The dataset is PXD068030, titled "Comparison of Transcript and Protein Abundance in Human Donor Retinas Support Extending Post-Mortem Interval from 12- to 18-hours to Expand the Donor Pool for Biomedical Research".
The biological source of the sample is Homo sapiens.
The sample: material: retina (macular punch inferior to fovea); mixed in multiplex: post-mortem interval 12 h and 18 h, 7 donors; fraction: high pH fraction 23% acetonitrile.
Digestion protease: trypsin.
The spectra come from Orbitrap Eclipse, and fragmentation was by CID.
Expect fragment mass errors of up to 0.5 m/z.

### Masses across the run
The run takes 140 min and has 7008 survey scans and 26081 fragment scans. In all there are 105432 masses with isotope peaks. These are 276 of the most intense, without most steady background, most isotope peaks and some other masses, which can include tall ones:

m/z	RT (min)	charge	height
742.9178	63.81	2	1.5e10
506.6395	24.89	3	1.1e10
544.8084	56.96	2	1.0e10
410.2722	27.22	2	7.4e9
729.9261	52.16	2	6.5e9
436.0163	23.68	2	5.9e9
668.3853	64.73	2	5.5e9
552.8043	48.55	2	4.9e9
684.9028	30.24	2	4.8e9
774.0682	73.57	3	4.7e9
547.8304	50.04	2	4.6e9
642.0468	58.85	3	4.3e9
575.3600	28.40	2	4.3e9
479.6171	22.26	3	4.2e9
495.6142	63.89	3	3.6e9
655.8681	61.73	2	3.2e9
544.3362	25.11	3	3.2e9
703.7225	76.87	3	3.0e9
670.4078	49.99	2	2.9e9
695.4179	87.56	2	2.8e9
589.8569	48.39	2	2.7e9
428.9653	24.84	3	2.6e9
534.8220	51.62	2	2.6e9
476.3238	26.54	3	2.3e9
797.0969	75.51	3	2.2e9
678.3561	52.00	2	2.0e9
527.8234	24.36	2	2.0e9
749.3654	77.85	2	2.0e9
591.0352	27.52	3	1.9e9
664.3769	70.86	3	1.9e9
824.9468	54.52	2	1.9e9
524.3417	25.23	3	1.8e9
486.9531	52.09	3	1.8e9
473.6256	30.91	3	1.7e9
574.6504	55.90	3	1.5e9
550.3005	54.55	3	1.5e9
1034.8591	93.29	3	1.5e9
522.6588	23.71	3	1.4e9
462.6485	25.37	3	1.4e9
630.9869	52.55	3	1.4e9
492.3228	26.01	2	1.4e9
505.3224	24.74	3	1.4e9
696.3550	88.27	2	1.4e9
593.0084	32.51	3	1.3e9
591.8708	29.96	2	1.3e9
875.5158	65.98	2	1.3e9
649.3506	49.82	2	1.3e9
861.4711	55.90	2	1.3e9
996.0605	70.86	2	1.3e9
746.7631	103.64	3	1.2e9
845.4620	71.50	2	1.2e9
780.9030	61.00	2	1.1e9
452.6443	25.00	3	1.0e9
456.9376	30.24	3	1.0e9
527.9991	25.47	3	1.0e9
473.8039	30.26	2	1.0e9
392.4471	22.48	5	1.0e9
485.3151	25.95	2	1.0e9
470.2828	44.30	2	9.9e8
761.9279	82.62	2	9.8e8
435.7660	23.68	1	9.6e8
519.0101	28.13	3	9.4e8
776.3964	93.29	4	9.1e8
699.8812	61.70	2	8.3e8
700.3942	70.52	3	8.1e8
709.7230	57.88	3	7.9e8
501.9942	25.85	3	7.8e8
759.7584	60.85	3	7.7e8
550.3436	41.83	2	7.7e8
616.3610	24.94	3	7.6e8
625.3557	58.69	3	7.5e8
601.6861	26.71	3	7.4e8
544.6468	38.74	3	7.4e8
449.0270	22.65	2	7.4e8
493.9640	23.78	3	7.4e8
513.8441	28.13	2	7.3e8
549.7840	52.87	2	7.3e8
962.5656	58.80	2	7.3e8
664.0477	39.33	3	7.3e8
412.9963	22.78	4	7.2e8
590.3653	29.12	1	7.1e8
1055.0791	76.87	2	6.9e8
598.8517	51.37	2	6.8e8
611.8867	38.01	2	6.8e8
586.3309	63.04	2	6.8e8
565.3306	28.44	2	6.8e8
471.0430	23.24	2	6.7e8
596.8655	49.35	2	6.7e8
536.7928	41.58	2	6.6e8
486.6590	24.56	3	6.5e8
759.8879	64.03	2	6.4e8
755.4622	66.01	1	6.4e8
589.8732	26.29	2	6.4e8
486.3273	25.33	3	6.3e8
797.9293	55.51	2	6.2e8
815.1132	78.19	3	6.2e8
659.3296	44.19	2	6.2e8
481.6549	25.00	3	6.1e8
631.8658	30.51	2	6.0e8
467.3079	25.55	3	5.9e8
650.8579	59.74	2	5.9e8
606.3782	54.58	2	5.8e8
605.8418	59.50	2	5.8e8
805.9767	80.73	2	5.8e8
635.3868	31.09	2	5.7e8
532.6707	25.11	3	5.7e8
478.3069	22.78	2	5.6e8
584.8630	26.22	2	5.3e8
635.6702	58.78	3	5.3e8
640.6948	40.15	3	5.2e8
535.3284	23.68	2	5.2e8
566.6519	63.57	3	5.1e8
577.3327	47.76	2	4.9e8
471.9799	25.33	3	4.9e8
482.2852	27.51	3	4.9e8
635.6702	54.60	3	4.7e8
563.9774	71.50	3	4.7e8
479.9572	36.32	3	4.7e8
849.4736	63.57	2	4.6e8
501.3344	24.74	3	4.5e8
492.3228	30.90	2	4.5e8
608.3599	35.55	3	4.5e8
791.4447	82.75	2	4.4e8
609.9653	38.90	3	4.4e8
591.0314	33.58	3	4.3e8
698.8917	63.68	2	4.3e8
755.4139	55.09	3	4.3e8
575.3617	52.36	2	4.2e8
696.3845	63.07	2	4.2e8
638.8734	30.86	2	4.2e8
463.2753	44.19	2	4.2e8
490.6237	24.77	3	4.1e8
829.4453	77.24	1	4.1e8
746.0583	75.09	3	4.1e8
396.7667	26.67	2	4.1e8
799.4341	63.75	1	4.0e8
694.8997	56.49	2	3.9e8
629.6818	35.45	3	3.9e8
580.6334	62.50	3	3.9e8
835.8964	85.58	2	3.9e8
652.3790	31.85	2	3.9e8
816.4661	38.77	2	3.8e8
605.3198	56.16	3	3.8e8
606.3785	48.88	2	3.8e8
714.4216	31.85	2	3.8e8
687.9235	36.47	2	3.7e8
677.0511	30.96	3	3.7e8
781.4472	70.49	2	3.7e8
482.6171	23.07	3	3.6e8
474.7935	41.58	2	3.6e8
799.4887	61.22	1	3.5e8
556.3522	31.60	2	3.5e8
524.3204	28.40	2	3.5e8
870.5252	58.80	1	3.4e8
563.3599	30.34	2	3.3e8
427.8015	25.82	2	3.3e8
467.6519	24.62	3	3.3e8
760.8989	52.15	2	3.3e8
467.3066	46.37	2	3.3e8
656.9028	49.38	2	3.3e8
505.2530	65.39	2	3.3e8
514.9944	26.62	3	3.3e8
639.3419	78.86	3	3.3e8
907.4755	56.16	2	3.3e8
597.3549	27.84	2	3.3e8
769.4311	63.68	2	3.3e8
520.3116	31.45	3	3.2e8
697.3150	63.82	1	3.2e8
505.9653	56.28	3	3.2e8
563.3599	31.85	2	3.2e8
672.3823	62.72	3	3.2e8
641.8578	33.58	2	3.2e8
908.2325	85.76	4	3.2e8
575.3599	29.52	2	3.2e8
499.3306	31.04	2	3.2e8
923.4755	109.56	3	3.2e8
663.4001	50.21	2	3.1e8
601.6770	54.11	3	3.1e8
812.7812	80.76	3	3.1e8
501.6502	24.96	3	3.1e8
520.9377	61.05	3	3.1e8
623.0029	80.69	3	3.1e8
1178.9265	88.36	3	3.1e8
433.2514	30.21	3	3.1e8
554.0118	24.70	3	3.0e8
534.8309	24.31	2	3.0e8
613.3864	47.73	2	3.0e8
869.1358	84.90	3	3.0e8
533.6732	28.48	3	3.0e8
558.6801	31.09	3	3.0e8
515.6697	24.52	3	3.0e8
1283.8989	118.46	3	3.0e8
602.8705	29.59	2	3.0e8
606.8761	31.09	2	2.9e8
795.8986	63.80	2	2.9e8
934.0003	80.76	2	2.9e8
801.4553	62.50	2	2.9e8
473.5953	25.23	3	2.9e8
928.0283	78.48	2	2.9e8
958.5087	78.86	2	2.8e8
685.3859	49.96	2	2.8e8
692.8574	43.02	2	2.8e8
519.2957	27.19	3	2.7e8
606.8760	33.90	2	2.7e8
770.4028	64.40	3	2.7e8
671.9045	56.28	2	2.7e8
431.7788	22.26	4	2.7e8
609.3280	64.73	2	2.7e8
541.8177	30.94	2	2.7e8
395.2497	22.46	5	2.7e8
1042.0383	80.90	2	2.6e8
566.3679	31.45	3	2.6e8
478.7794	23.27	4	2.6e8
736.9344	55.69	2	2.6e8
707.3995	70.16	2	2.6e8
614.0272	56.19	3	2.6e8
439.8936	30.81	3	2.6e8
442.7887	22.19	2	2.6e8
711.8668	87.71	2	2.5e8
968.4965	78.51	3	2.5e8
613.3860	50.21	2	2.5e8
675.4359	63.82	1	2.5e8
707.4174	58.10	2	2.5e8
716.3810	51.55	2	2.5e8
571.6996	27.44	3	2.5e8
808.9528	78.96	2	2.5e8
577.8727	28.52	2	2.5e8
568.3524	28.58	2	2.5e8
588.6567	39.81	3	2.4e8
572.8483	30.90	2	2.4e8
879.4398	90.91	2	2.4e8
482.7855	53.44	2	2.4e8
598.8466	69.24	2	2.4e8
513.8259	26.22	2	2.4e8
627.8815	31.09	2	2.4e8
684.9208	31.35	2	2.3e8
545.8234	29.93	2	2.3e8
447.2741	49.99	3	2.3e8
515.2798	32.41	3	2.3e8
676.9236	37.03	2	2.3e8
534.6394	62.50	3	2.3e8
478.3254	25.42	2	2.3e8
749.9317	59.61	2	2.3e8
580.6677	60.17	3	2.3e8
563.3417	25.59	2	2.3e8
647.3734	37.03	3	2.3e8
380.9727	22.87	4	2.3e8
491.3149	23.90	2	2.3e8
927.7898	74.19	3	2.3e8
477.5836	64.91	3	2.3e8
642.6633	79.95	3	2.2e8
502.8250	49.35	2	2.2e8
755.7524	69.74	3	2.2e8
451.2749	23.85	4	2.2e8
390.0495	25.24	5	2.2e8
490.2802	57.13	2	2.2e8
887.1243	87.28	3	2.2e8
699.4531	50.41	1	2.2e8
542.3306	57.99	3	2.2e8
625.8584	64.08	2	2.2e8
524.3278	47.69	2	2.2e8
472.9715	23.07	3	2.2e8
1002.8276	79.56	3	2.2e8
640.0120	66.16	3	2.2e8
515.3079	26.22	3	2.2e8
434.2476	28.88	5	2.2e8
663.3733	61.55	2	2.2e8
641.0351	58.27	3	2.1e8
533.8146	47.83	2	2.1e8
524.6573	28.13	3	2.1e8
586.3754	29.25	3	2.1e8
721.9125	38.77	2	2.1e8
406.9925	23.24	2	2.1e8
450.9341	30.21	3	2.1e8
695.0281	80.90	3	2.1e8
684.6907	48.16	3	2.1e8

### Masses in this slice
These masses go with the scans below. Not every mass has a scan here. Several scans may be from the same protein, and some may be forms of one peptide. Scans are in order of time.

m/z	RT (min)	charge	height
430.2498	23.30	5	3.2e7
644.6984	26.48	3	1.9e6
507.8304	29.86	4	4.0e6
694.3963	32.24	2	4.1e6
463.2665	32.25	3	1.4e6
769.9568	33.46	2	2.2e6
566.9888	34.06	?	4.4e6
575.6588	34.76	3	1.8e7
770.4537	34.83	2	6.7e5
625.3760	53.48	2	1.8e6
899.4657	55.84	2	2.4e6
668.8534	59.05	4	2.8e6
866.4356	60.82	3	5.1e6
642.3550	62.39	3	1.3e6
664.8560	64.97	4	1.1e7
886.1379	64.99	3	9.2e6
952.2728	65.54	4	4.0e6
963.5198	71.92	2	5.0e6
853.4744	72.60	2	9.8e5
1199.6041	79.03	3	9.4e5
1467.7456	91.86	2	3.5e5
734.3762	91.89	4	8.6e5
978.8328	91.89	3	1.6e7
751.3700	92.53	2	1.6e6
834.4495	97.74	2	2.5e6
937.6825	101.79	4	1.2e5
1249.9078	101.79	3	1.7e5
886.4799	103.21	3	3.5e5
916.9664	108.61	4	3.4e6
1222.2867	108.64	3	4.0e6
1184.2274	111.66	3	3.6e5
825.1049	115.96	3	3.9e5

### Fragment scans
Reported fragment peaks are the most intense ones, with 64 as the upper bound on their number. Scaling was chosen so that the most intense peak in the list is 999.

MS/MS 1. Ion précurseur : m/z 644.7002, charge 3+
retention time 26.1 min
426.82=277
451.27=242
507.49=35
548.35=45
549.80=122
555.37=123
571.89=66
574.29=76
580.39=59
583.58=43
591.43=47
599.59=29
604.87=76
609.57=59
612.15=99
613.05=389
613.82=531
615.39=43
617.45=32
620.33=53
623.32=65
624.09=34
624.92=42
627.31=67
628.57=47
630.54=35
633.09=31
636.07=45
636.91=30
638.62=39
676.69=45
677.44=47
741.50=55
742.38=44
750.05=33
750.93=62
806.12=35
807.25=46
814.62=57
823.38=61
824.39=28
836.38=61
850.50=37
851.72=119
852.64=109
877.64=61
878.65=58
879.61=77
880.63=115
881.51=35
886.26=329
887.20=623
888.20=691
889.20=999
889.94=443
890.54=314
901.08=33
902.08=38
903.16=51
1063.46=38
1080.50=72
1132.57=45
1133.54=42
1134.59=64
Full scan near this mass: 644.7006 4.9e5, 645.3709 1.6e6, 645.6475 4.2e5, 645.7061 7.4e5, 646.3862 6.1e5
Sequence: (+304.21)-K(+304.21)DQEGGEEK(+304.21)
Estimated confidence: 90%
Next best: none in contention
Fragment annotation: 426.82 b2++, 451.27 y1, 555.37 b4++, 612.15 b6++, 1080.50 y7, 823.38 y5, 580.39 y2, 824.39 y5 isotope

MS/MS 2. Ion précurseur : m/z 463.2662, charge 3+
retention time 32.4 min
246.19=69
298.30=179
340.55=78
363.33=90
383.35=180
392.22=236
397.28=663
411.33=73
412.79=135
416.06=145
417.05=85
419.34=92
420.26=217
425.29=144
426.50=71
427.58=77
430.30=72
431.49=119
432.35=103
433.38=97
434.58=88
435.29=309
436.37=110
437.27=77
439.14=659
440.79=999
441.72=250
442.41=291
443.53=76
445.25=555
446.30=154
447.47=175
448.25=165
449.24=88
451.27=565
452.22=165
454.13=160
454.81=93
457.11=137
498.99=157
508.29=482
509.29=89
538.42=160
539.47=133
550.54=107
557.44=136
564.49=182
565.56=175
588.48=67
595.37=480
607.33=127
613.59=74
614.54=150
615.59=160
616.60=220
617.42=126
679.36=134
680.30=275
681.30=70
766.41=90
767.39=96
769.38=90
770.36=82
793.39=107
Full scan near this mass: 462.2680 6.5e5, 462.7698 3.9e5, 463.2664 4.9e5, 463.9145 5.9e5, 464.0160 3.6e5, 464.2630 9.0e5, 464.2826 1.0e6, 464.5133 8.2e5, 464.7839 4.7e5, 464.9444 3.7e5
Sequence: (+304.21)-SC(+57.02)AGISGK(+304.21)
Estimated confidence: 99%
Next best: none in contention
Fragment annotation: 440.79 b6++, 397.28 b5++, 451.27 y1, 508.29 y2, 595.37 y3, 680.30 b4, 392.22 b1, 383.35 y5++, 452.22 y1 isotope, 498.99 y7++, 793.39 b5, 509.29 y2 isotope, 340.55 b4++, 681.30 b4 isotope

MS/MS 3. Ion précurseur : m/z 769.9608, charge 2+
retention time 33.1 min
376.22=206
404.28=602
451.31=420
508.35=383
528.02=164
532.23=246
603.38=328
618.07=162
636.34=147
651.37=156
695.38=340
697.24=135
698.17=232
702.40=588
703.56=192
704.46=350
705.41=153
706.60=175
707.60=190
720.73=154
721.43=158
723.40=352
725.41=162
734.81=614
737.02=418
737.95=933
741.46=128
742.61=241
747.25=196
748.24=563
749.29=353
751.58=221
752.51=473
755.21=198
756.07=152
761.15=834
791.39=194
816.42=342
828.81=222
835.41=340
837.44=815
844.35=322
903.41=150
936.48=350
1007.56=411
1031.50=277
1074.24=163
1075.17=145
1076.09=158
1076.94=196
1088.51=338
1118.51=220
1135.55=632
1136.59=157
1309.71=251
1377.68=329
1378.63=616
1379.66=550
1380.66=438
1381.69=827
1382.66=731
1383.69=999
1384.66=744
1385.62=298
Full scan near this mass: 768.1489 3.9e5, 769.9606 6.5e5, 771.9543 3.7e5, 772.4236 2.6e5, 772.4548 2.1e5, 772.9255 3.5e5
Sequence: (+304.21)-VQAVNSQGK(+304.21)
Estimated confidence: 99%
Next best: none in contention
Fragment annotation: 761.15 p-H2O++, 837.44 y5, 1135.55 y8, 404.28 b1, 702.40 b4, 451.31 y1, 1007.56 y7, 508.35 y2, 723.40 y4, 936.48 y6, 816.42 b5, 1088.51 b8, 603.38 b3, 1031.50 b7, 532.23 b2, 376.22 a1, 703.56 b4 isotope, 1136.59 y8 isotope, 903.41 b6, 636.34 y3

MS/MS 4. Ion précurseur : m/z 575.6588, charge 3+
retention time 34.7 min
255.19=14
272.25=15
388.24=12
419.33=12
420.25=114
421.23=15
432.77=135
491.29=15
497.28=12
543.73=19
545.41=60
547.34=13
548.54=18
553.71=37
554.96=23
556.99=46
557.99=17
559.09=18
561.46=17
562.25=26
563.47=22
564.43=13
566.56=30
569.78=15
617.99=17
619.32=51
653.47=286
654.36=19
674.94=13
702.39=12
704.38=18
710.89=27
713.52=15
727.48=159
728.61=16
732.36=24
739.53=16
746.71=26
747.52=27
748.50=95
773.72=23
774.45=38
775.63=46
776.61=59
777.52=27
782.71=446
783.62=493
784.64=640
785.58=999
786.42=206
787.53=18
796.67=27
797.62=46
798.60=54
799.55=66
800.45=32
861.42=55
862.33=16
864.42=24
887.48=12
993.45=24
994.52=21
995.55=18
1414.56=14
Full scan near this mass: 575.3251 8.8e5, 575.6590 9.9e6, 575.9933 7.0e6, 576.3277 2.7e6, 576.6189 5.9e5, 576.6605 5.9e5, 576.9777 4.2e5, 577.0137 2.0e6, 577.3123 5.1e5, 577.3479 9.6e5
Sequence: (+304.21)-DAAGLEC(+57.02)K(+304.21)PR
Estimated confidence: 99%
Next best: none in contention
Fragment annotation: 653.47 y9++, 727.48 b8++, 432.77 y4++, 420.25 b1, 861.42 b6, 619.32 b4, 553.71 y6++, 562.25 b3, 864.42 y4, 732.36 b5, 993.45 y5, 862.33 b6 isotope, 421.23 b1 isotope

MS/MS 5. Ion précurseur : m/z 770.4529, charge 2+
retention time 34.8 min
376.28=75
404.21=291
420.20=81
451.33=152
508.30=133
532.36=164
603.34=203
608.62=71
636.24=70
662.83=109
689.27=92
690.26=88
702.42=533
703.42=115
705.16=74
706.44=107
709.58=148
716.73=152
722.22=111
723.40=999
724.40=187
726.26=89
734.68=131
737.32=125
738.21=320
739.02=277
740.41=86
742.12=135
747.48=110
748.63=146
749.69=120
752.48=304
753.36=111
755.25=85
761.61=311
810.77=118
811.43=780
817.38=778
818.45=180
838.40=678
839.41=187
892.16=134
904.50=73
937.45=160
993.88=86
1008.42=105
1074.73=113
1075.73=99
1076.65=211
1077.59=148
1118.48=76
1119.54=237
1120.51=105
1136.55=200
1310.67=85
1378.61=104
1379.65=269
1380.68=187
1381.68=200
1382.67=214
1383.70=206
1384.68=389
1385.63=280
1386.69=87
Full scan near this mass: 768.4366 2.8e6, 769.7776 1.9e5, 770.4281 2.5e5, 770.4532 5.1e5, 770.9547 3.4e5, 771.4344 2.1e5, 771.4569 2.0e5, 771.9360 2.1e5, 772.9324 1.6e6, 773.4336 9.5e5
Compared with scan 3, the neutral mass is about 0.98 Da heavier. Shared peaks include scan 3's b1, b2, b3, b4, y1, y2, y3 and y4.
Sequence: (+304.21)-VQAVN(+0.98)SQGK(+304.21)
Estimated confidence: 99%
Next best: none in contention
Fragment annotation: 723.40 y4, 817.38 b5, 838.40 y5, 702.42 b4, 761.61 p-H2O++, 404.21 b1, 1119.54 y8-NH3, 603.34 b3, 1136.55 y8, 724.40 y4 isotope, 839.41 y5 isotope, 818.45 b5 isotope, 532.36 b2, 937.45 y6, 451.33 y1, 508.30 y2, 703.42 b4 isotope, 1008.42 y7, 1120.51 y8-NH3 isotope, 1118.48 y8-H2O, 376.28 a1, 904.50 b6, 636.24 y3

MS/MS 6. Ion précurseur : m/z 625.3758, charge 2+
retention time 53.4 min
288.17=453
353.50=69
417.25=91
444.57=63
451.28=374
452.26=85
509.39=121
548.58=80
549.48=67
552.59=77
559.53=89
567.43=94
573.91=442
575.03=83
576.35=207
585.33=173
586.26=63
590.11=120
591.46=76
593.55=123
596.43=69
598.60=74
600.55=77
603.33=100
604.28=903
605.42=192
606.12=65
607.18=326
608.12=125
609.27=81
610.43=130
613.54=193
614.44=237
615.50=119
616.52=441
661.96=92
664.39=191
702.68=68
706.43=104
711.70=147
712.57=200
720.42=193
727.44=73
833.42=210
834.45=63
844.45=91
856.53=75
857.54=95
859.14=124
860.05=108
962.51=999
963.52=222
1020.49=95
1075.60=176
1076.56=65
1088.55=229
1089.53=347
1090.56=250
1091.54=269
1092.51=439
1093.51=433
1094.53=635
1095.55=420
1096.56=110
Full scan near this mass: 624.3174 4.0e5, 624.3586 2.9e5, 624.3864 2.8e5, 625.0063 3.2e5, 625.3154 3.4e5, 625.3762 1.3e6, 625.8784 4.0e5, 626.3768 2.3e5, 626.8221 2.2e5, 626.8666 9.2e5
Sequence: (+304.21)-TSNLLEIR
Estimated confidence: 95%
Next best: none in contention
Fragment annotation: 962.51 b6, 288.17 y2, 616.52 p-H2O++, 607.18 b3, 963.52 b6 isotope, 833.42 b5, 720.42 b4, 1075.60 b7, 608.12 b3 isotope, 844.45 y7, 417.25 y3, 1076.56 b7 isotope, 834.45 b5 isotope

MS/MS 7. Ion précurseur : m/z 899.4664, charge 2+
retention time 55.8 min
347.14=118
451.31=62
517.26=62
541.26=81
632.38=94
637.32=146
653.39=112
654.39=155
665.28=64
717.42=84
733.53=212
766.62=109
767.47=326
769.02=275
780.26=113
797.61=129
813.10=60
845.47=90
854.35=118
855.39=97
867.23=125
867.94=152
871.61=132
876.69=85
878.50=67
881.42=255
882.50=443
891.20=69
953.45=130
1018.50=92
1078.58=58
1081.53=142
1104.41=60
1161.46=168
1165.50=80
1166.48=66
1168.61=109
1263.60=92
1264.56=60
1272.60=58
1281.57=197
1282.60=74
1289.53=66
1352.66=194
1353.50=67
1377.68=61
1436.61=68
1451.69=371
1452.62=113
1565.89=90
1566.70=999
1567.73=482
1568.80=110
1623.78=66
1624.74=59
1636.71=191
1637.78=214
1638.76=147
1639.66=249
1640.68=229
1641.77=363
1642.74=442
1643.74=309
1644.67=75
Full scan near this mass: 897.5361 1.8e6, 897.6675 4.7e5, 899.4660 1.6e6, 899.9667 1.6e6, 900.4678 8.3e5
Sequence: (+304.21)-GFQGC(+57.02)VQSLAVN(+0.98)GR
Estimated confidence: 95%
Next best: none in contention
Fragment annotation: 1566.70 b12, 1567.73 b12 isotope, 1451.69 b11, 1281.57 b9, 1352.66 b10, 1161.46 y11, 637.32 b3, 1081.53 b7, 953.45 b6, 854.35 b5, 347.14 y3, 1452.62 b11 isotope, 1168.61 b8, 1263.60 b9-H2O, 845.47 y8, 717.42 y7, 1282.60 b9 isotope, 1436.61 y13, 1353.50 b10 isotope, 1623.78 b13, 1289.53 y12, 517.26 y5, 1104.41 y10, 1624.74 b13 isotope, 1272.60 y12-NH3

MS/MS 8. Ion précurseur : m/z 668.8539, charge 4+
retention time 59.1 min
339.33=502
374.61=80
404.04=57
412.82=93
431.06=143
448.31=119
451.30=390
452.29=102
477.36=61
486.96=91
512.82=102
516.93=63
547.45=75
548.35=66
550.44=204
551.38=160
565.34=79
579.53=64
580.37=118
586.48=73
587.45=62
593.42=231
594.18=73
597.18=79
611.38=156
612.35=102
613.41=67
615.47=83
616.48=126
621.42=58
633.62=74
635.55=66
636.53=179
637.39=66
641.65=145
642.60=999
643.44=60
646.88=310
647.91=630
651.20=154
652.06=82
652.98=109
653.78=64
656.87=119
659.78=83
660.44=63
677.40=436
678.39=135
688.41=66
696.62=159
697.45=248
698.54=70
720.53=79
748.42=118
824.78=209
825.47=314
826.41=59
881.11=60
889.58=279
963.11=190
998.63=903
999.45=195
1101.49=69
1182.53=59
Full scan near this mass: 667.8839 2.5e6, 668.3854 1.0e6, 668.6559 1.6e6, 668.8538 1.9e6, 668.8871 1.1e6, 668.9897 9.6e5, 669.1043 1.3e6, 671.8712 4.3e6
Sequence: (+304.21)-YDIEFEDK(+304.21)EM(+15.99)APEK(+304.21)
Estimated confidence: 99%
Next best: none in contention
Fragment annotation: 998.63 b11++, 339.33 y3++, 677.40 y3, 451.30 y1, 825.47 b4, 889.58 b9++, 697.45 y12+++, 824.78 b8++, 963.11 b10++, 448.31 y5++, 748.42 y4, 580.37 y2, 512.82 y6++, 452.29 y1 isotope, 659.78 y11+++, 565.34 b2-H2O, 1101.49 b6, 660.44 y3-NH3, 826.41 b4 isotope

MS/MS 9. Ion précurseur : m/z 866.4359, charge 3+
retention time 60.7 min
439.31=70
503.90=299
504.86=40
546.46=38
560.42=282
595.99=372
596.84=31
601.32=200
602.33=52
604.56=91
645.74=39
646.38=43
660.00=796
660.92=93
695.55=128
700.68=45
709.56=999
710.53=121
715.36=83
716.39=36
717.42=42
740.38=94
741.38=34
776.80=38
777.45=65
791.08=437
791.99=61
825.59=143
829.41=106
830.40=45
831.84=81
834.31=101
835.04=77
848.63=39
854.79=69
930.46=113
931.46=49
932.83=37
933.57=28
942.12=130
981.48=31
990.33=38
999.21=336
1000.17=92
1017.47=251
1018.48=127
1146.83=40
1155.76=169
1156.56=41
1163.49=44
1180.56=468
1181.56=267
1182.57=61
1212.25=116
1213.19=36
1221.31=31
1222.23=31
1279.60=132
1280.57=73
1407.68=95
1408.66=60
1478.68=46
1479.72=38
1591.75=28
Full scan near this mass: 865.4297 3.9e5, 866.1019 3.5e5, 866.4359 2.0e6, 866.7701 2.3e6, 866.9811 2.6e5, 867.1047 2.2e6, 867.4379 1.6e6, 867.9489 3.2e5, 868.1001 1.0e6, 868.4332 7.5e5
Sequence: (+304.21)-SNAYHELAQVYSTNNPSELR
Estimated confidence: 99%
Next best: none in contention
Fragment annotation: 709.56 b10++, 660.00 b9++, 1180.56 y10, 791.08 b11++, 595.99 b8++, 999.21 b15++, 503.90 b6++, 560.42 b7++, 1181.56 y10 isotope, 1017.47 y9, 601.32 y5, 1155.76 b18++, 825.59 b12-H2O++, 1279.60 y11, 942.12 b14++, 695.55 y12-H2O++, 1018.48 y9 isotope, 1212.25 b19++, 930.46 y8, 829.41 y7, 834.31 b12++, 1407.68 y12, 740.38 b4, 715.36 y6, 1280.57 y11 isotope, 439.31 b5++, 1408.66 y12 isotope, 602.33 y5 isotope, 931.46 y8 isotope, 1478.68 y13, 830.40 y7 isotope, 1163.49 y10-NH3, 1479.72 y13 isotope, 716.39 y6 isotope, 741.38 b4 isotope, 1591.75 y14

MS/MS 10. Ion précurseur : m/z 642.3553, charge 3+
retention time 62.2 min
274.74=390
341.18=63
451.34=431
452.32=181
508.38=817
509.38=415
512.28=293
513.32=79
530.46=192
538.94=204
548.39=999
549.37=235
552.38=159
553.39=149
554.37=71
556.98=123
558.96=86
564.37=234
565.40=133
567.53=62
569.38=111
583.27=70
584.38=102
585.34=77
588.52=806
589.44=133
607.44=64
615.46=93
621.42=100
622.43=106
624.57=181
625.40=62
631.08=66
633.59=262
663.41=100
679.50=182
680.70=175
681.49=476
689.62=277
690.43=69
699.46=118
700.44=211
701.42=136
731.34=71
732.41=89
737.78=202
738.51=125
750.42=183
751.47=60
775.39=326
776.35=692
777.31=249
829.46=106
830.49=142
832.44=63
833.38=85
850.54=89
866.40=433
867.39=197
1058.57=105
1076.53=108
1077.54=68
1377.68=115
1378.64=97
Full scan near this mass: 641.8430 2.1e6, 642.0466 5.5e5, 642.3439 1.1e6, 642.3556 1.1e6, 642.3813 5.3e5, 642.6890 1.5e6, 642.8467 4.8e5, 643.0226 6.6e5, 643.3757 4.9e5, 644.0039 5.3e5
Sequence: (+304.21)-ENSDVSAAPADLK(+304.21)
Estimated confidence: 99%
Next best: none in contention
Fragment annotation: 548.39 b2, 588.52 y9++ or b9++, 681.49 b11++, 451.34 y1, 274.74 b2++, 689.62 y11++, 549.37 b2 isotope, 564.37 y2, 538.94 y8++, 750.42 b4 or y4, 679.50 y3, 452.32 y1 isotope, 830.49 y5-NH3, 1377.68 y11, 1076.53 y8, 829.46 y5-H2O, 1378.64 y11 isotope, 732.41 b4-H2O or y4-H2O, 1077.54 y8 isotope, 607.44 a3, 832.44 b5-NH3

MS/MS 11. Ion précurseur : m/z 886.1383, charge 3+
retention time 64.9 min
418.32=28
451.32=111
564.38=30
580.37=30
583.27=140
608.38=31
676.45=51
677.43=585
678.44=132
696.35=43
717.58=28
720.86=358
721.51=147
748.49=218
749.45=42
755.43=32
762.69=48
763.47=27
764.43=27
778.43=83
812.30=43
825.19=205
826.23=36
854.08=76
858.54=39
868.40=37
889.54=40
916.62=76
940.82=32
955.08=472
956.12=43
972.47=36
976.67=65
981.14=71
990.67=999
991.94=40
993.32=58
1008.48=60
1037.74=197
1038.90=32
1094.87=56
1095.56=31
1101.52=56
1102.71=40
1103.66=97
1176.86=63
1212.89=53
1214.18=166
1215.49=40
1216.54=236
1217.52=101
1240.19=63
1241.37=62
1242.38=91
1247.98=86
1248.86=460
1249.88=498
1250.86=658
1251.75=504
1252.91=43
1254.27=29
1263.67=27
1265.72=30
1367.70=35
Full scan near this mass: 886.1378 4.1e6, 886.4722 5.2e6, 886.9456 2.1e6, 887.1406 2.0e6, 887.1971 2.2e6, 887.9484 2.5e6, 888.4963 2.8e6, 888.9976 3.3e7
Compared with scan 8, the neutral mass is about 15.99 Da lighter. The peaks in common include that scan's b6, b8++, b9++, y1, y2, y3 and y4. Moved by the same mass, divided by the ion's charge: scan 8's b10++ to 955.08, b11++ to 990.67.
Sequence: (+304.21)-YDIEFEDK(+304.21)EMAPEK(+304.21)
Estimated confidence: 99%
Next best: none in contention
Fragment annotation: 990.67 b11++, 677.43 y3, 955.08 b10++, 720.86 y7++, 1216.54 b7, 748.49 y4, 825.19 b8++, 1037.74 y12++, 583.27 b2, 678.44 y3 isotope, 451.32 y1, 1217.52 b7 isotope, 1103.66 b13++, 778.43 y8++, 916.62 y10++, 981.14 y11++, 1008.48 y6, 1101.52 b6, 696.35 b3, 749.45 y4 isotope, 889.54 b9++, 1102.71 b6 isotope, 972.47 b5, 580.37 y2

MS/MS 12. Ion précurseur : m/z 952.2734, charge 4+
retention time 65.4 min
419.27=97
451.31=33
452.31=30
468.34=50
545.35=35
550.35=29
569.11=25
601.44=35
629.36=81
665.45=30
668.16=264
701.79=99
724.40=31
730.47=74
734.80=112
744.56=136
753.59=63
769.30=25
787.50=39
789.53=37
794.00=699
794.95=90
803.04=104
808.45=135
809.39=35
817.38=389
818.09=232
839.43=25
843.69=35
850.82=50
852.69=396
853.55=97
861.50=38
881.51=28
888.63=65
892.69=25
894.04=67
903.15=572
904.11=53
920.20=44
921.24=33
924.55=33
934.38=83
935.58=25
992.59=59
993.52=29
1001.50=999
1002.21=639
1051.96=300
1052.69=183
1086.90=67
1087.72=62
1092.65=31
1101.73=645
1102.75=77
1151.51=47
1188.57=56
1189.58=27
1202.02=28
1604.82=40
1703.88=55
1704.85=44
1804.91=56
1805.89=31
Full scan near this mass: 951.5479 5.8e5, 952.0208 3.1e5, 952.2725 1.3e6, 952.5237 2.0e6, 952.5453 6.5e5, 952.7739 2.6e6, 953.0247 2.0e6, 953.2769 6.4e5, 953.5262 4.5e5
Sequence: (+304.21)-YGPGEPSPVSETVVTPEAAPEK(+304.21)NPVDVK(+304.21)
Estimated confidence: 99%
Next best: none in contention
Fragment annotation: 1001.50 y13++, 1101.73 y15++, 903.15 b15++, 852.69 b14++, 817.38 y9++, 1051.96 y14++ or b18++, 808.45 b5, 734.80 y15+++, 803.04 b13++, 701.79 y14+++, 894.04 b15-H2O++, 992.59 b7, 1188.57 b9, 1804.91 b15, 1703.88 b14, 468.34 b1, 1151.51 y16++, 1704.85 b14 isotope, 1604.82 b13, 861.50 y5, 809.39 b5 isotope, 451.31 y1, 1805.89 b15 isotope, 1092.65 y15-H2O++, 665.45 y3, 550.35 y2, 993.52 b7 isotope, 1202.02 y17++, 1189.58 b9 isotope

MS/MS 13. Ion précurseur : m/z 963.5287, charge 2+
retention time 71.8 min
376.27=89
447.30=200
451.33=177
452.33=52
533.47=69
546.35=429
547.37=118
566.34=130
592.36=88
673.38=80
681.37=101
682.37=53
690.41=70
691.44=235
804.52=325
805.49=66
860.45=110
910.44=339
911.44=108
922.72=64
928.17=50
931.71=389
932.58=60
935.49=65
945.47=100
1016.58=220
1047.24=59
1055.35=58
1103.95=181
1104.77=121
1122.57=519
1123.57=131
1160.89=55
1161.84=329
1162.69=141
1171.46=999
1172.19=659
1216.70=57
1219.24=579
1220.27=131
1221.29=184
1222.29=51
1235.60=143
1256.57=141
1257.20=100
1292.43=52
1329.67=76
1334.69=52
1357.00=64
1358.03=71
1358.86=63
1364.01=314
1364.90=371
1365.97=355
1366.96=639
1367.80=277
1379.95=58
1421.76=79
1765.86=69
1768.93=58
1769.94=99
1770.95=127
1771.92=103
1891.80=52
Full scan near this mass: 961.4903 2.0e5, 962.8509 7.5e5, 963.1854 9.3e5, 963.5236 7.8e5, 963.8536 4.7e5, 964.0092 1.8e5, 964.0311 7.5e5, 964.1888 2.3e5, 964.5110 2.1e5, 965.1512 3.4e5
Sequence: (+304.21)-SLSVIPDSGYISEVR
Estimated confidence: 99%
Next best: none in contention
Fragment annotation: 1122.57 y10, 910.44 y8, 804.52 b5, 691.44 b4, 1016.58 b7, 1235.60 y11, 1123.57 y10 isotope, 911.44 y8 isotope, 592.36 b3, 673.38 b4-H2O, 1421.76 y13, 1334.69 y12

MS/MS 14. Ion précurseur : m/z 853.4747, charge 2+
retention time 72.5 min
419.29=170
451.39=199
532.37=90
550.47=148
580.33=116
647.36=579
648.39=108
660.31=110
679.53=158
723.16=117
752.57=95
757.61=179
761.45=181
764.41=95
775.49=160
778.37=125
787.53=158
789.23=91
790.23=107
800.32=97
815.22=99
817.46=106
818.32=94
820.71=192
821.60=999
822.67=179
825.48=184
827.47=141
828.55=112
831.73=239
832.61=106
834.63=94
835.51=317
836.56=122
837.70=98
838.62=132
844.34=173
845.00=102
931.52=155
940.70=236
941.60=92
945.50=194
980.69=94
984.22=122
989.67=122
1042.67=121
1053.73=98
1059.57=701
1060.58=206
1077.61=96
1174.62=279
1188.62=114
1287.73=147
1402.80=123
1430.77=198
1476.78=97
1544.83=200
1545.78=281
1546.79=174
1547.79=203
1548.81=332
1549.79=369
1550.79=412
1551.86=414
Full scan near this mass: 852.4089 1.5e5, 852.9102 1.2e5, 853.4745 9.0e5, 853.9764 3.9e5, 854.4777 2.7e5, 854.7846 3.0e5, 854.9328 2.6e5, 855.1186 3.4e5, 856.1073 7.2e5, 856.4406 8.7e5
Sequence: (+304.21)-NIDQAVTAALETR
Estimated confidence: 99%
Next best: none in contention
Fragment annotation: 1059.57 y10, 647.36 b3, 1174.62 y11, 1060.58 y10 isotope, 1430.77 b11, 945.50 b6, 761.45 y7, 844.34 p-H2O++, 419.29 b1, 775.49 b4, 931.52 y9, 1287.73 y12, 1402.80 a11, 1188.62 b9, 660.31 y6, 648.39 b3 isotope, 532.37 b2

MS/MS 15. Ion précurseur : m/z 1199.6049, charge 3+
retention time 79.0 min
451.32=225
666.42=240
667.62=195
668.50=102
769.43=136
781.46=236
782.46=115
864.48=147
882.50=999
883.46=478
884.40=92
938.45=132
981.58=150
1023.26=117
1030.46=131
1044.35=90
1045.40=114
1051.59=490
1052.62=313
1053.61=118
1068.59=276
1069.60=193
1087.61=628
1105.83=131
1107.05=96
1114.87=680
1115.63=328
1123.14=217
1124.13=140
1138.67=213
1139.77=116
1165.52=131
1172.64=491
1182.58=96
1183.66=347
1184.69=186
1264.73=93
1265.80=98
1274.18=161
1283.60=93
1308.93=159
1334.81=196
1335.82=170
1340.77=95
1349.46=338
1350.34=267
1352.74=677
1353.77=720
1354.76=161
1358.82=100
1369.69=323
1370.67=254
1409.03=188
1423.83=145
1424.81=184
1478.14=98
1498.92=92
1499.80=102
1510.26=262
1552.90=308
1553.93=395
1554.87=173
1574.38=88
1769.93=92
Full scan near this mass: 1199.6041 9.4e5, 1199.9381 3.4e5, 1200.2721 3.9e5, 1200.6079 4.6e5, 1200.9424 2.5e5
Sequence: (+304.21)-LFSGTQISTIAESEDSQESVDSVTDSQK(+304.21)
Estimated confidence: 99%
Next best: none in contention
Fragment annotation: 882.50 y5, 1353.77 b10 isotope, 1114.87 b18++, 1352.74 b10, 1087.61 y17++, 1051.59 b7, 883.46 y5 isotope, 1183.66 y8, 1349.46 b23-H2O++, 1369.69 y10, 1052.62 b7 isotope, 1552.90 b12, 1068.59 y7, 1370.67 y10 isotope, 666.42 y3, 781.46 y4, 451.32 y1, 1123.14 y18++, 1138.67 b8, 1334.81 b10-H2O, 1069.60 y7 isotope, 1409.03 b24++, 1184.69 y8 isotope, 1335.82 b10-H2O isotope, 1308.93 b22++, 981.58 y6, 864.48 y5-H2O, 1423.83 b11, 938.45 b6, 1165.52 y8-H2O, 1023.26 y16++, 1139.77 b8 isotope, 782.46 y4 isotope, 1264.73 y9-H2O or y21-H2O++

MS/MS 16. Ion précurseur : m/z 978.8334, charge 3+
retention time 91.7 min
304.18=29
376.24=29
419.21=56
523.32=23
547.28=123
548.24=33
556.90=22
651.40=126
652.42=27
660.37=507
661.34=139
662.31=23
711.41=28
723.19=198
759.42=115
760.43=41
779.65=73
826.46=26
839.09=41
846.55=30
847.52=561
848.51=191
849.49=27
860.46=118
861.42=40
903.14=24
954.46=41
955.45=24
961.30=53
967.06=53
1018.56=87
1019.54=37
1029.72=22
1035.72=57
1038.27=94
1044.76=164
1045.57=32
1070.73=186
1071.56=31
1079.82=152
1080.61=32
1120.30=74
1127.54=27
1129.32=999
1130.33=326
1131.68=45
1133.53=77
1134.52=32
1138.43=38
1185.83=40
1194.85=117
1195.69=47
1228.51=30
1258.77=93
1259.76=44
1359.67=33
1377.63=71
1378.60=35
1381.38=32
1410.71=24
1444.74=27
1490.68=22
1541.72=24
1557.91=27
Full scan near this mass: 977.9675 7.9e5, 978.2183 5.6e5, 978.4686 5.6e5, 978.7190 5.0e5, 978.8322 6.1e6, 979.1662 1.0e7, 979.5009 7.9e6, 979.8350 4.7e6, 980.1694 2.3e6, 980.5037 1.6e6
Sequence: (+304.21)-AFGAPVPSVQWLDEDGTTVLQDER
Estimated confidence: 99%
Next best: none in contention
Fragment annotation: 1129.32 b19-H2O++, 847.52 b6, 660.37 y5, 723.19 b11++, 848.51 b6 isotope, 1044.76 y18++, 1079.82 b18-H2O++, 661.34 y5 isotope, 651.40 b4, 547.28 y4, 860.46 y7, 1194.85 b20++, 759.42 y6, 1038.27 b17++, 1258.77 b10, 1018.56 y9, 1133.53 y10, 779.65 b12++, 1377.63 y12, 419.21 y3, 1259.76 b10 isotope, 839.09 y14++, 760.43 y6 isotope, 861.42 y7 isotope, 1019.54 y9 isotope, 1378.60 y12 isotope, 548.24 y4 isotope, 1359.67 y12-H2O, 1134.52 y10 isotope, 304.18 y2, 376.24 b1, 1557.91 b12, 652.42 b4 isotope, 1444.74 b11, 903.14 y15++, 523.32 b2, 1490.68 y13

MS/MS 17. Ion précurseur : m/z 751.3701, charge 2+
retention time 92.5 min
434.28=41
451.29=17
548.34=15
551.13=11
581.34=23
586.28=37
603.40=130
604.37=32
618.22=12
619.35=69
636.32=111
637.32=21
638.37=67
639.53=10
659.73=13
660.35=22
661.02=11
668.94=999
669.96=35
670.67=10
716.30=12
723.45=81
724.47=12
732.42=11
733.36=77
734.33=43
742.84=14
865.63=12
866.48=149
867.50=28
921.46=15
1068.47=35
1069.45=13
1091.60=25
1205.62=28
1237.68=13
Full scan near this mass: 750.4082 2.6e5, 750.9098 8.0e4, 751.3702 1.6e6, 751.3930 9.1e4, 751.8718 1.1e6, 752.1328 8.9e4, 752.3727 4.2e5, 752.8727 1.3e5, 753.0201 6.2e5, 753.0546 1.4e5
Sequence: (+304.21)-EFGIDPQNMF
Estimated confidence: 99%
Next best: none in contention
Fragment annotation: 866.48 b5, 636.32 y5, 723.45 a4, 619.35 y5-NH3, 638.37 b3, 434.28 b1, 1068.47 y9, 1205.62 b8, 867.50 b5 isotope, 1091.60 b7, 581.34 b2, 637.32 y5 isotope, 1069.45 y9 isotope, 639.53 b3 isotope

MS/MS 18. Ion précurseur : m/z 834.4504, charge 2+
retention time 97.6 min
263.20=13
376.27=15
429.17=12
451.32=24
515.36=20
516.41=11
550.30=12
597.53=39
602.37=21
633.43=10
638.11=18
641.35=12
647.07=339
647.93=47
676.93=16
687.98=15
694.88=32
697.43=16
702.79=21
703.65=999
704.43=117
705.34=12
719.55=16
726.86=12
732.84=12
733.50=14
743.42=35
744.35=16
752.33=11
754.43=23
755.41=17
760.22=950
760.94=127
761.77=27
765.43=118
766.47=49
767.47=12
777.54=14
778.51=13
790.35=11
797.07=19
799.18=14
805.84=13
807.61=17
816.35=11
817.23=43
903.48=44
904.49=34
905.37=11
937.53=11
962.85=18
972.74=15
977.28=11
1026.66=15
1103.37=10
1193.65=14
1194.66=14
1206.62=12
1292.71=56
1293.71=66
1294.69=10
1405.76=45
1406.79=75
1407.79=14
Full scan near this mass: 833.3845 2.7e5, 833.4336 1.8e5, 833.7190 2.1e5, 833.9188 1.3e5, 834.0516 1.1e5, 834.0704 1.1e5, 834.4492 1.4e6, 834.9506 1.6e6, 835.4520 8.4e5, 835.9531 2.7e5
Sequence: (+304.21)-APETFDNITISR
Estimated confidence: 75%
Next best: none in contention
Fragment annotation: 703.65 y6, 647.07 y11++, 1406.79 b10, 1293.71 b9, 1292.71 y11, 602.37 b3, 1407.79 b10 isotope, 1294.69 b9 isotope

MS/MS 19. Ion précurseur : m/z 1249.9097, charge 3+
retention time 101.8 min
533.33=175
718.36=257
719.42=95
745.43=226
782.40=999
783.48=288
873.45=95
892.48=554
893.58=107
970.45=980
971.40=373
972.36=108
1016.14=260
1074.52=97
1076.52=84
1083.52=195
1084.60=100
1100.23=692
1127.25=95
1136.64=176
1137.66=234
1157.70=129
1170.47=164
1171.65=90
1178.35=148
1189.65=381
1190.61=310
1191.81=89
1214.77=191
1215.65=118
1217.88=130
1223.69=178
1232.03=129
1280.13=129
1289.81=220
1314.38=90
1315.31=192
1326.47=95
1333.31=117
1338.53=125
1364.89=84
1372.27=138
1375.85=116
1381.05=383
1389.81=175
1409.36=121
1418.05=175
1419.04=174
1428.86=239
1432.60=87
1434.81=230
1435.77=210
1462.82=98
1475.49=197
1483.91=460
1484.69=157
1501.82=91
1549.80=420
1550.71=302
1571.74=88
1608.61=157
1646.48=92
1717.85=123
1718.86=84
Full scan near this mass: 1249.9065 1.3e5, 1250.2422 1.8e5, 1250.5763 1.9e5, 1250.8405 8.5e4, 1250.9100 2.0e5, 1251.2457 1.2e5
Sequence: (+304.21)-DLPDFPSINMDPAGLDDEDDTSIGMPSLM(+15.99)YR
Estimated confidence: 98%
Next best: none in contention
Fragment annotation: 782.40 y6, 970.45 y8, 1100.23 y20++, 892.48 b5, 1483.91 b25++, 1549.80 b11, 1189.65 b8, 971.40 y8 isotope, 1190.61 b8 isotope, 1550.71 b11 isotope, 783.48 y6 isotope, 1016.14 y18++, 1428.86 y26++, 1434.81 b10, 745.43 b4, 1289.81 b21++, 1435.77 b10 isotope, 1083.52 y9, 1389.81 b23++, 1418.05 b24++, 533.33 b2, 1170.47 y10, 1157.70 y21++, 1280.13 y23++, 1717.85 b13, 1409.36 b24-H2O++, 1333.31 b22++, 893.58 b5 isotope, 1084.60 y9 isotope, 873.45 y15++, 1501.82 y13, 1718.86 b13 isotope, 1076.52 b7

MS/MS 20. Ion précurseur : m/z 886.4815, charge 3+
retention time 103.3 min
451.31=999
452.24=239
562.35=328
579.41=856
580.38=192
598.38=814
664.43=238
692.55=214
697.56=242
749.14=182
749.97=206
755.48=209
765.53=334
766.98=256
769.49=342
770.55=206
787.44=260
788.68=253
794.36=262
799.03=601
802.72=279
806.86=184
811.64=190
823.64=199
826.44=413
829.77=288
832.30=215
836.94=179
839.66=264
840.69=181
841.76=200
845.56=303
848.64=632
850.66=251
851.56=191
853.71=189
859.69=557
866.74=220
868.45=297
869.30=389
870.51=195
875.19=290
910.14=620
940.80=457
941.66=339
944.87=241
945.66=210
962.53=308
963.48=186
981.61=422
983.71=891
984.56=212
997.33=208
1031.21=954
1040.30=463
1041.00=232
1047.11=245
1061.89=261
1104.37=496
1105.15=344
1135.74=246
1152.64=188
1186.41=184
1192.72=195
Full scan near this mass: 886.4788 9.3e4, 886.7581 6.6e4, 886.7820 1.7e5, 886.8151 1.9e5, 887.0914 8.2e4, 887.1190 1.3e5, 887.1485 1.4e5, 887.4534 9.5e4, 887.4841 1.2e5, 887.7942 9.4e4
Sequence: AVVGEEALTSDDLLYLEFLQK(+304.21)
Estimated confidence: 90%
Next best: none in contention
Fragment annotation: 451.31 y1, 1031.21 b19-H2O++, 983.71 b18++, 579.41 y2, 910.14 b17++, 1104.37 b20++, 1040.30 b19++, 769.49 b8, 845.56 b16++, 839.66 y4, 452.24 y1 isotope, 692.55 y3, 770.55 b8 isotope, 580.38 y2 isotope, 840.69 y4 isotope

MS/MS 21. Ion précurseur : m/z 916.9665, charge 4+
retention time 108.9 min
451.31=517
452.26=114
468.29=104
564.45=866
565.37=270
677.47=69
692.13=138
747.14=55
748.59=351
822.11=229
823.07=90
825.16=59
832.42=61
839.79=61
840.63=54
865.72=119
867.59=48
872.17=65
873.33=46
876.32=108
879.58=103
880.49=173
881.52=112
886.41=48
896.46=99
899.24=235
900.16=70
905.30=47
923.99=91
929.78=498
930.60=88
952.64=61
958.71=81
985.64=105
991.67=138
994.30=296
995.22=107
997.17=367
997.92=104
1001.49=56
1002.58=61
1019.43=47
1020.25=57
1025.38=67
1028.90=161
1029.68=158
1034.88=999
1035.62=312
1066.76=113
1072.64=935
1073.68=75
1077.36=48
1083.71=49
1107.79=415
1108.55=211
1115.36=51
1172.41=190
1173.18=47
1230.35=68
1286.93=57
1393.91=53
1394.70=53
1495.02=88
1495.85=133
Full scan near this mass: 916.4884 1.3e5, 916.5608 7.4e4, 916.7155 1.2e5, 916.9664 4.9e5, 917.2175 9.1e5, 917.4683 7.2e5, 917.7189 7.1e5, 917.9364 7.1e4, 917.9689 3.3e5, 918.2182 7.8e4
Sequence: (+304.21)-YPDEAPLYEIFSQENLEDNDVSDILK(+304.21)
Estimated confidence: 90%
Next best: none in contention
Fragment annotation: 1072.64 b7-H2O, 564.45 y2, 451.31 y1, 929.78 b13++, 1107.79 b16++, 748.59 b10++, 994.30 b14++, 822.11 b11++, 1172.41 b17++, 880.49 b5, 1495.85 b10, 865.72 b12++, 452.26 y1 isotope, 881.52 b5 isotope, 468.29 b1, 879.58 y5, 1495.02 b23++, 1073.68 b7-H2O isotope, 677.47 y3

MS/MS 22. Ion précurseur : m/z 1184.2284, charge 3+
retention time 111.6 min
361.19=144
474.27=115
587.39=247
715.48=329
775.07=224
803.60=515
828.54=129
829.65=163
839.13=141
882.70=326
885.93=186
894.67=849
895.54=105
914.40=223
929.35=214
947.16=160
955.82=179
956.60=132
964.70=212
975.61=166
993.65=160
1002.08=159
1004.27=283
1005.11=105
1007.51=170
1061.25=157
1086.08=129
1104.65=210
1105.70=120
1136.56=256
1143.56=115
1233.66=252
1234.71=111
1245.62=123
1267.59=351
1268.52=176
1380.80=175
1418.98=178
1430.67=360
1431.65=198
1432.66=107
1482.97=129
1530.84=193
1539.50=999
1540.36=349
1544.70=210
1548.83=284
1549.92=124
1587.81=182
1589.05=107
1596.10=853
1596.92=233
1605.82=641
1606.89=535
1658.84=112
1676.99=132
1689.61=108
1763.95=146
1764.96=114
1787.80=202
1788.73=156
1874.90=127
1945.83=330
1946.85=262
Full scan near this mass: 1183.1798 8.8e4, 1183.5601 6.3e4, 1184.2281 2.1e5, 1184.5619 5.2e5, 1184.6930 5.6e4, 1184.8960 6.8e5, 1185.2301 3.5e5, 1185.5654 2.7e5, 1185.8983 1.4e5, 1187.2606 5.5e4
Sequence: (+304.21)-AGQSTEEEMYNNESAGPAFEEFLQLLGER
Estimated confidence: 99%
Next best: none in contention
Fragment annotation: 1539.50 b25++, 1596.10 b26++, 894.67 b13++, 1605.82 y14, 1606.89 y14 isotope, 803.60 y14++, 1430.67 b10, 1267.59 b9, 1945.83 b15, 715.48 y6, 882.70 y16++, 1548.83 y13, 1004.27 y18++, 1946.85 b15 isotope, 1136.56 b8, 1233.66 y10, 587.39 y5, 775.07 y13++, 1104.65 y9, 1544.70 b11, 1787.80 b13, 1431.65 b10 isotope, 1530.84 y13-H2O, 1418.98 b23++, 1268.52 b9 isotope, 1380.80 y11, 1007.51 b7, 975.61 y8, 947.16 y17++, 1002.08 b16++, 1061.25 y19++, 1788.73 b13 isotope, 1763.95 y16, 361.19 y3, 839.13 y15++, 1676.99 y15, 828.54 y7, 1086.08 b18++, 1482.97 b24++, 1874.90 b14 or y17-H2O, 1549.92 y13 isotope, 1105.70 y9 isotope, 474.27 y4, 1764.96 y16 isotope, 1658.84 b12 or y15-H2O, 1234.71 y10 isotope

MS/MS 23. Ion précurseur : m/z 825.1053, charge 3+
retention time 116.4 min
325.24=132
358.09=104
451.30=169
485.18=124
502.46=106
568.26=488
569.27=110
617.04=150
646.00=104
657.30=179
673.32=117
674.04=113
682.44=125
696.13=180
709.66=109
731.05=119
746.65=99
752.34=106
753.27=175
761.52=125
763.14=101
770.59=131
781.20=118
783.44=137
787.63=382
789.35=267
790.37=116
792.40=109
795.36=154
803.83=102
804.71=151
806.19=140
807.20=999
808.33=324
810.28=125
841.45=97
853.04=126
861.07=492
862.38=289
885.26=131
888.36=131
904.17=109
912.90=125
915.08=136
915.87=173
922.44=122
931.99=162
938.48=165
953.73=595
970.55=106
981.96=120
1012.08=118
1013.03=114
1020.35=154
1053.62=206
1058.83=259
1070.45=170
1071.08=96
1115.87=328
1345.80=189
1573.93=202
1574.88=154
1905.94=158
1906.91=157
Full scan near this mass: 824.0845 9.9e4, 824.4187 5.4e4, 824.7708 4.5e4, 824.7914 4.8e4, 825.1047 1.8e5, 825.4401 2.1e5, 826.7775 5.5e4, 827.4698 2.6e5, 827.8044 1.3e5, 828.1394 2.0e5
Sequence: (+304.21)-GPVVLAEDFLDIM(+15.99)GQPINPQ
Estimated confidence: 90%
Next best: none in contention
Fragment annotation: 953.73 b15++, 861.07 b13++, 568.26 y5, 787.63 b12++, 1115.87 b18++, 1058.83 b17++, 1573.93 b12, 1345.80 b10, 696.13 y6, 657.30 b4, 753.27 y7, 1905.94 b15, 1906.91 b15 isotope, 1574.88 b12 isotope, 617.04 b9++, 770.59 b5, 731.05 b11++, 673.32 b10++, 569.27 y5 isotope, 970.55 b7, 358.09 y3, 841.45 b6

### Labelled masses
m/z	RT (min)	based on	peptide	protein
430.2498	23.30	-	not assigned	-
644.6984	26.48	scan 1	(+304.21)-K(+304.21)DQEGGEEK(+304.21)	DIAPH1
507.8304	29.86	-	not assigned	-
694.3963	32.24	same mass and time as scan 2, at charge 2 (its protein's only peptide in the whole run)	(+304.21)-SC(+57.02)AGISGK(+304.21)	KDELR2 (or a close relative) (rests on one peptide)
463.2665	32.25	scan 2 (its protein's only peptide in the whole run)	(+304.21)-SC(+57.02)AGISGK(+304.21)	KDELR2 (or a close relative) (rests on one peptide)
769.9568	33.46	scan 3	(+304.21)-VQAVNSQGK(+304.21)	L1CAM
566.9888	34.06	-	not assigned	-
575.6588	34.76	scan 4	(+304.21)-DAAGLEC(+57.02)K(+304.21)PR	SRRT
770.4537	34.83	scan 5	(+304.21)-VQAVN(+0.98)SQGK(+304.21)	L1CAM
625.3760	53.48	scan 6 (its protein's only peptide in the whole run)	(+304.21)-TSNLLEIR	IGSF3 (rests on one peptide)
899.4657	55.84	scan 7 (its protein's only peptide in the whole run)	(+304.21)-GFQGC(+57.02)VQSLAVN(+0.98)GR	EGFLAM (rests on one peptide)
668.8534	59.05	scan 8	(+304.21)-YDIEFEDK(+304.21)EM(+15.99)APEK(+304.21)	L1CAM
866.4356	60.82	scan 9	(+304.21)-SNAYHELAQVYSTNNPSELR	COPS3
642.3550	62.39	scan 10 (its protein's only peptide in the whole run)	(+304.21)-ENSDVSAAPADLK(+304.21)	TMPRSS7 (rests on one peptide)
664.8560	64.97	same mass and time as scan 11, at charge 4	(+304.21)-YDIEFEDK(+304.21)EMAPEK(+304.21)	L1CAM
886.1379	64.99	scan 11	(+304.21)-YDIEFEDK(+304.21)EMAPEK(+304.21)	L1CAM
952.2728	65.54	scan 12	(+304.21)-YGPGEPSPVSETVVTPEAAPEK(+304.21)NPVDVK(+304.21)	L1CAM
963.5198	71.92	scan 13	(+304.21)-SLSVIPDSGYISEVR	TRAF6
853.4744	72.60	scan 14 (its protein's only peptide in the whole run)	(+304.21)-NIDQAVTAALETR	GGT1 (or a close relative) (rests on one peptide)
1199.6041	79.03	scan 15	(+304.21)-LFSGTQISTIAESEDSQESVDSVTDSQK(+304.21)	CREB1 (or a close relative)
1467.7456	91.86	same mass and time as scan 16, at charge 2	(+304.21)-AFGAPVPSVQWLDEDGTTVLQDER	L1CAM
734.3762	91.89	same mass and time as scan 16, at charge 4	(+304.21)-AFGAPVPSVQWLDEDGTTVLQDER	L1CAM
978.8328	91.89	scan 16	(+304.21)-AFGAPVPSVQWLDEDGTTVLQDER	L1CAM
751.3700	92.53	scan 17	(+304.21)-EFGIDPQNMF	GPI
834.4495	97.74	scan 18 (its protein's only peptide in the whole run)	(+304.21)-APETFDNITISR (uncertain)	SLC34A2, if the peptide is right (rests on one peptide)
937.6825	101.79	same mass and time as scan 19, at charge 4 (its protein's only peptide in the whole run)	(+304.21)-DLPDFPSINMDPAGLDDEDDTSIGMPSLM(+15.99)YR	RETREG3 (rests on one peptide)
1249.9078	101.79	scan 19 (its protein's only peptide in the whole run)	(+304.21)-DLPDFPSINMDPAGLDDEDDTSIGMPSLM(+15.99)YR	RETREG3 (rests on one peptide)
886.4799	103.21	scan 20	AVVGEEALTSDDLLYLEFLQK(+304.21)	ATP6V1B2
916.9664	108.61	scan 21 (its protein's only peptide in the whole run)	(+304.21)-YPDEAPLYEIFSQENLEDNDVSDILK(+304.21)	RWDD1 (rests on one peptide)
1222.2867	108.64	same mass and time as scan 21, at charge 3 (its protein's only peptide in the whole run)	(+304.21)-YPDEAPLYEIFSQENLEDNDVSDILK(+304.21)	RWDD1 (rests on one peptide)
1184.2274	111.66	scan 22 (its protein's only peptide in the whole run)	(+304.21)-AGQSTEEEMYNNESAGPAFEEFLQLLGER	SIPA1L1 (rests on one peptide)
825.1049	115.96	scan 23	(+304.21)-GPVVLAEDFLDIM(+15.99)GQPINPQ	ATP6V1B2

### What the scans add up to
- Scans 3, 5, 8, 11, 12 and 16: 4 peptides of Neural cell adhesion molecule L1 (L1CAM, P32004). These scans cover residues 450-473, 648-661, 695-722 and 788-796 of its 1257 residues.
- Scans 20 and 23: 2 peptides of V-type proton ATPase subunit B, brain isoform (ATP6V1B2, P21281). These scans cover residues 142-161 and 437-457 of its 511 residues.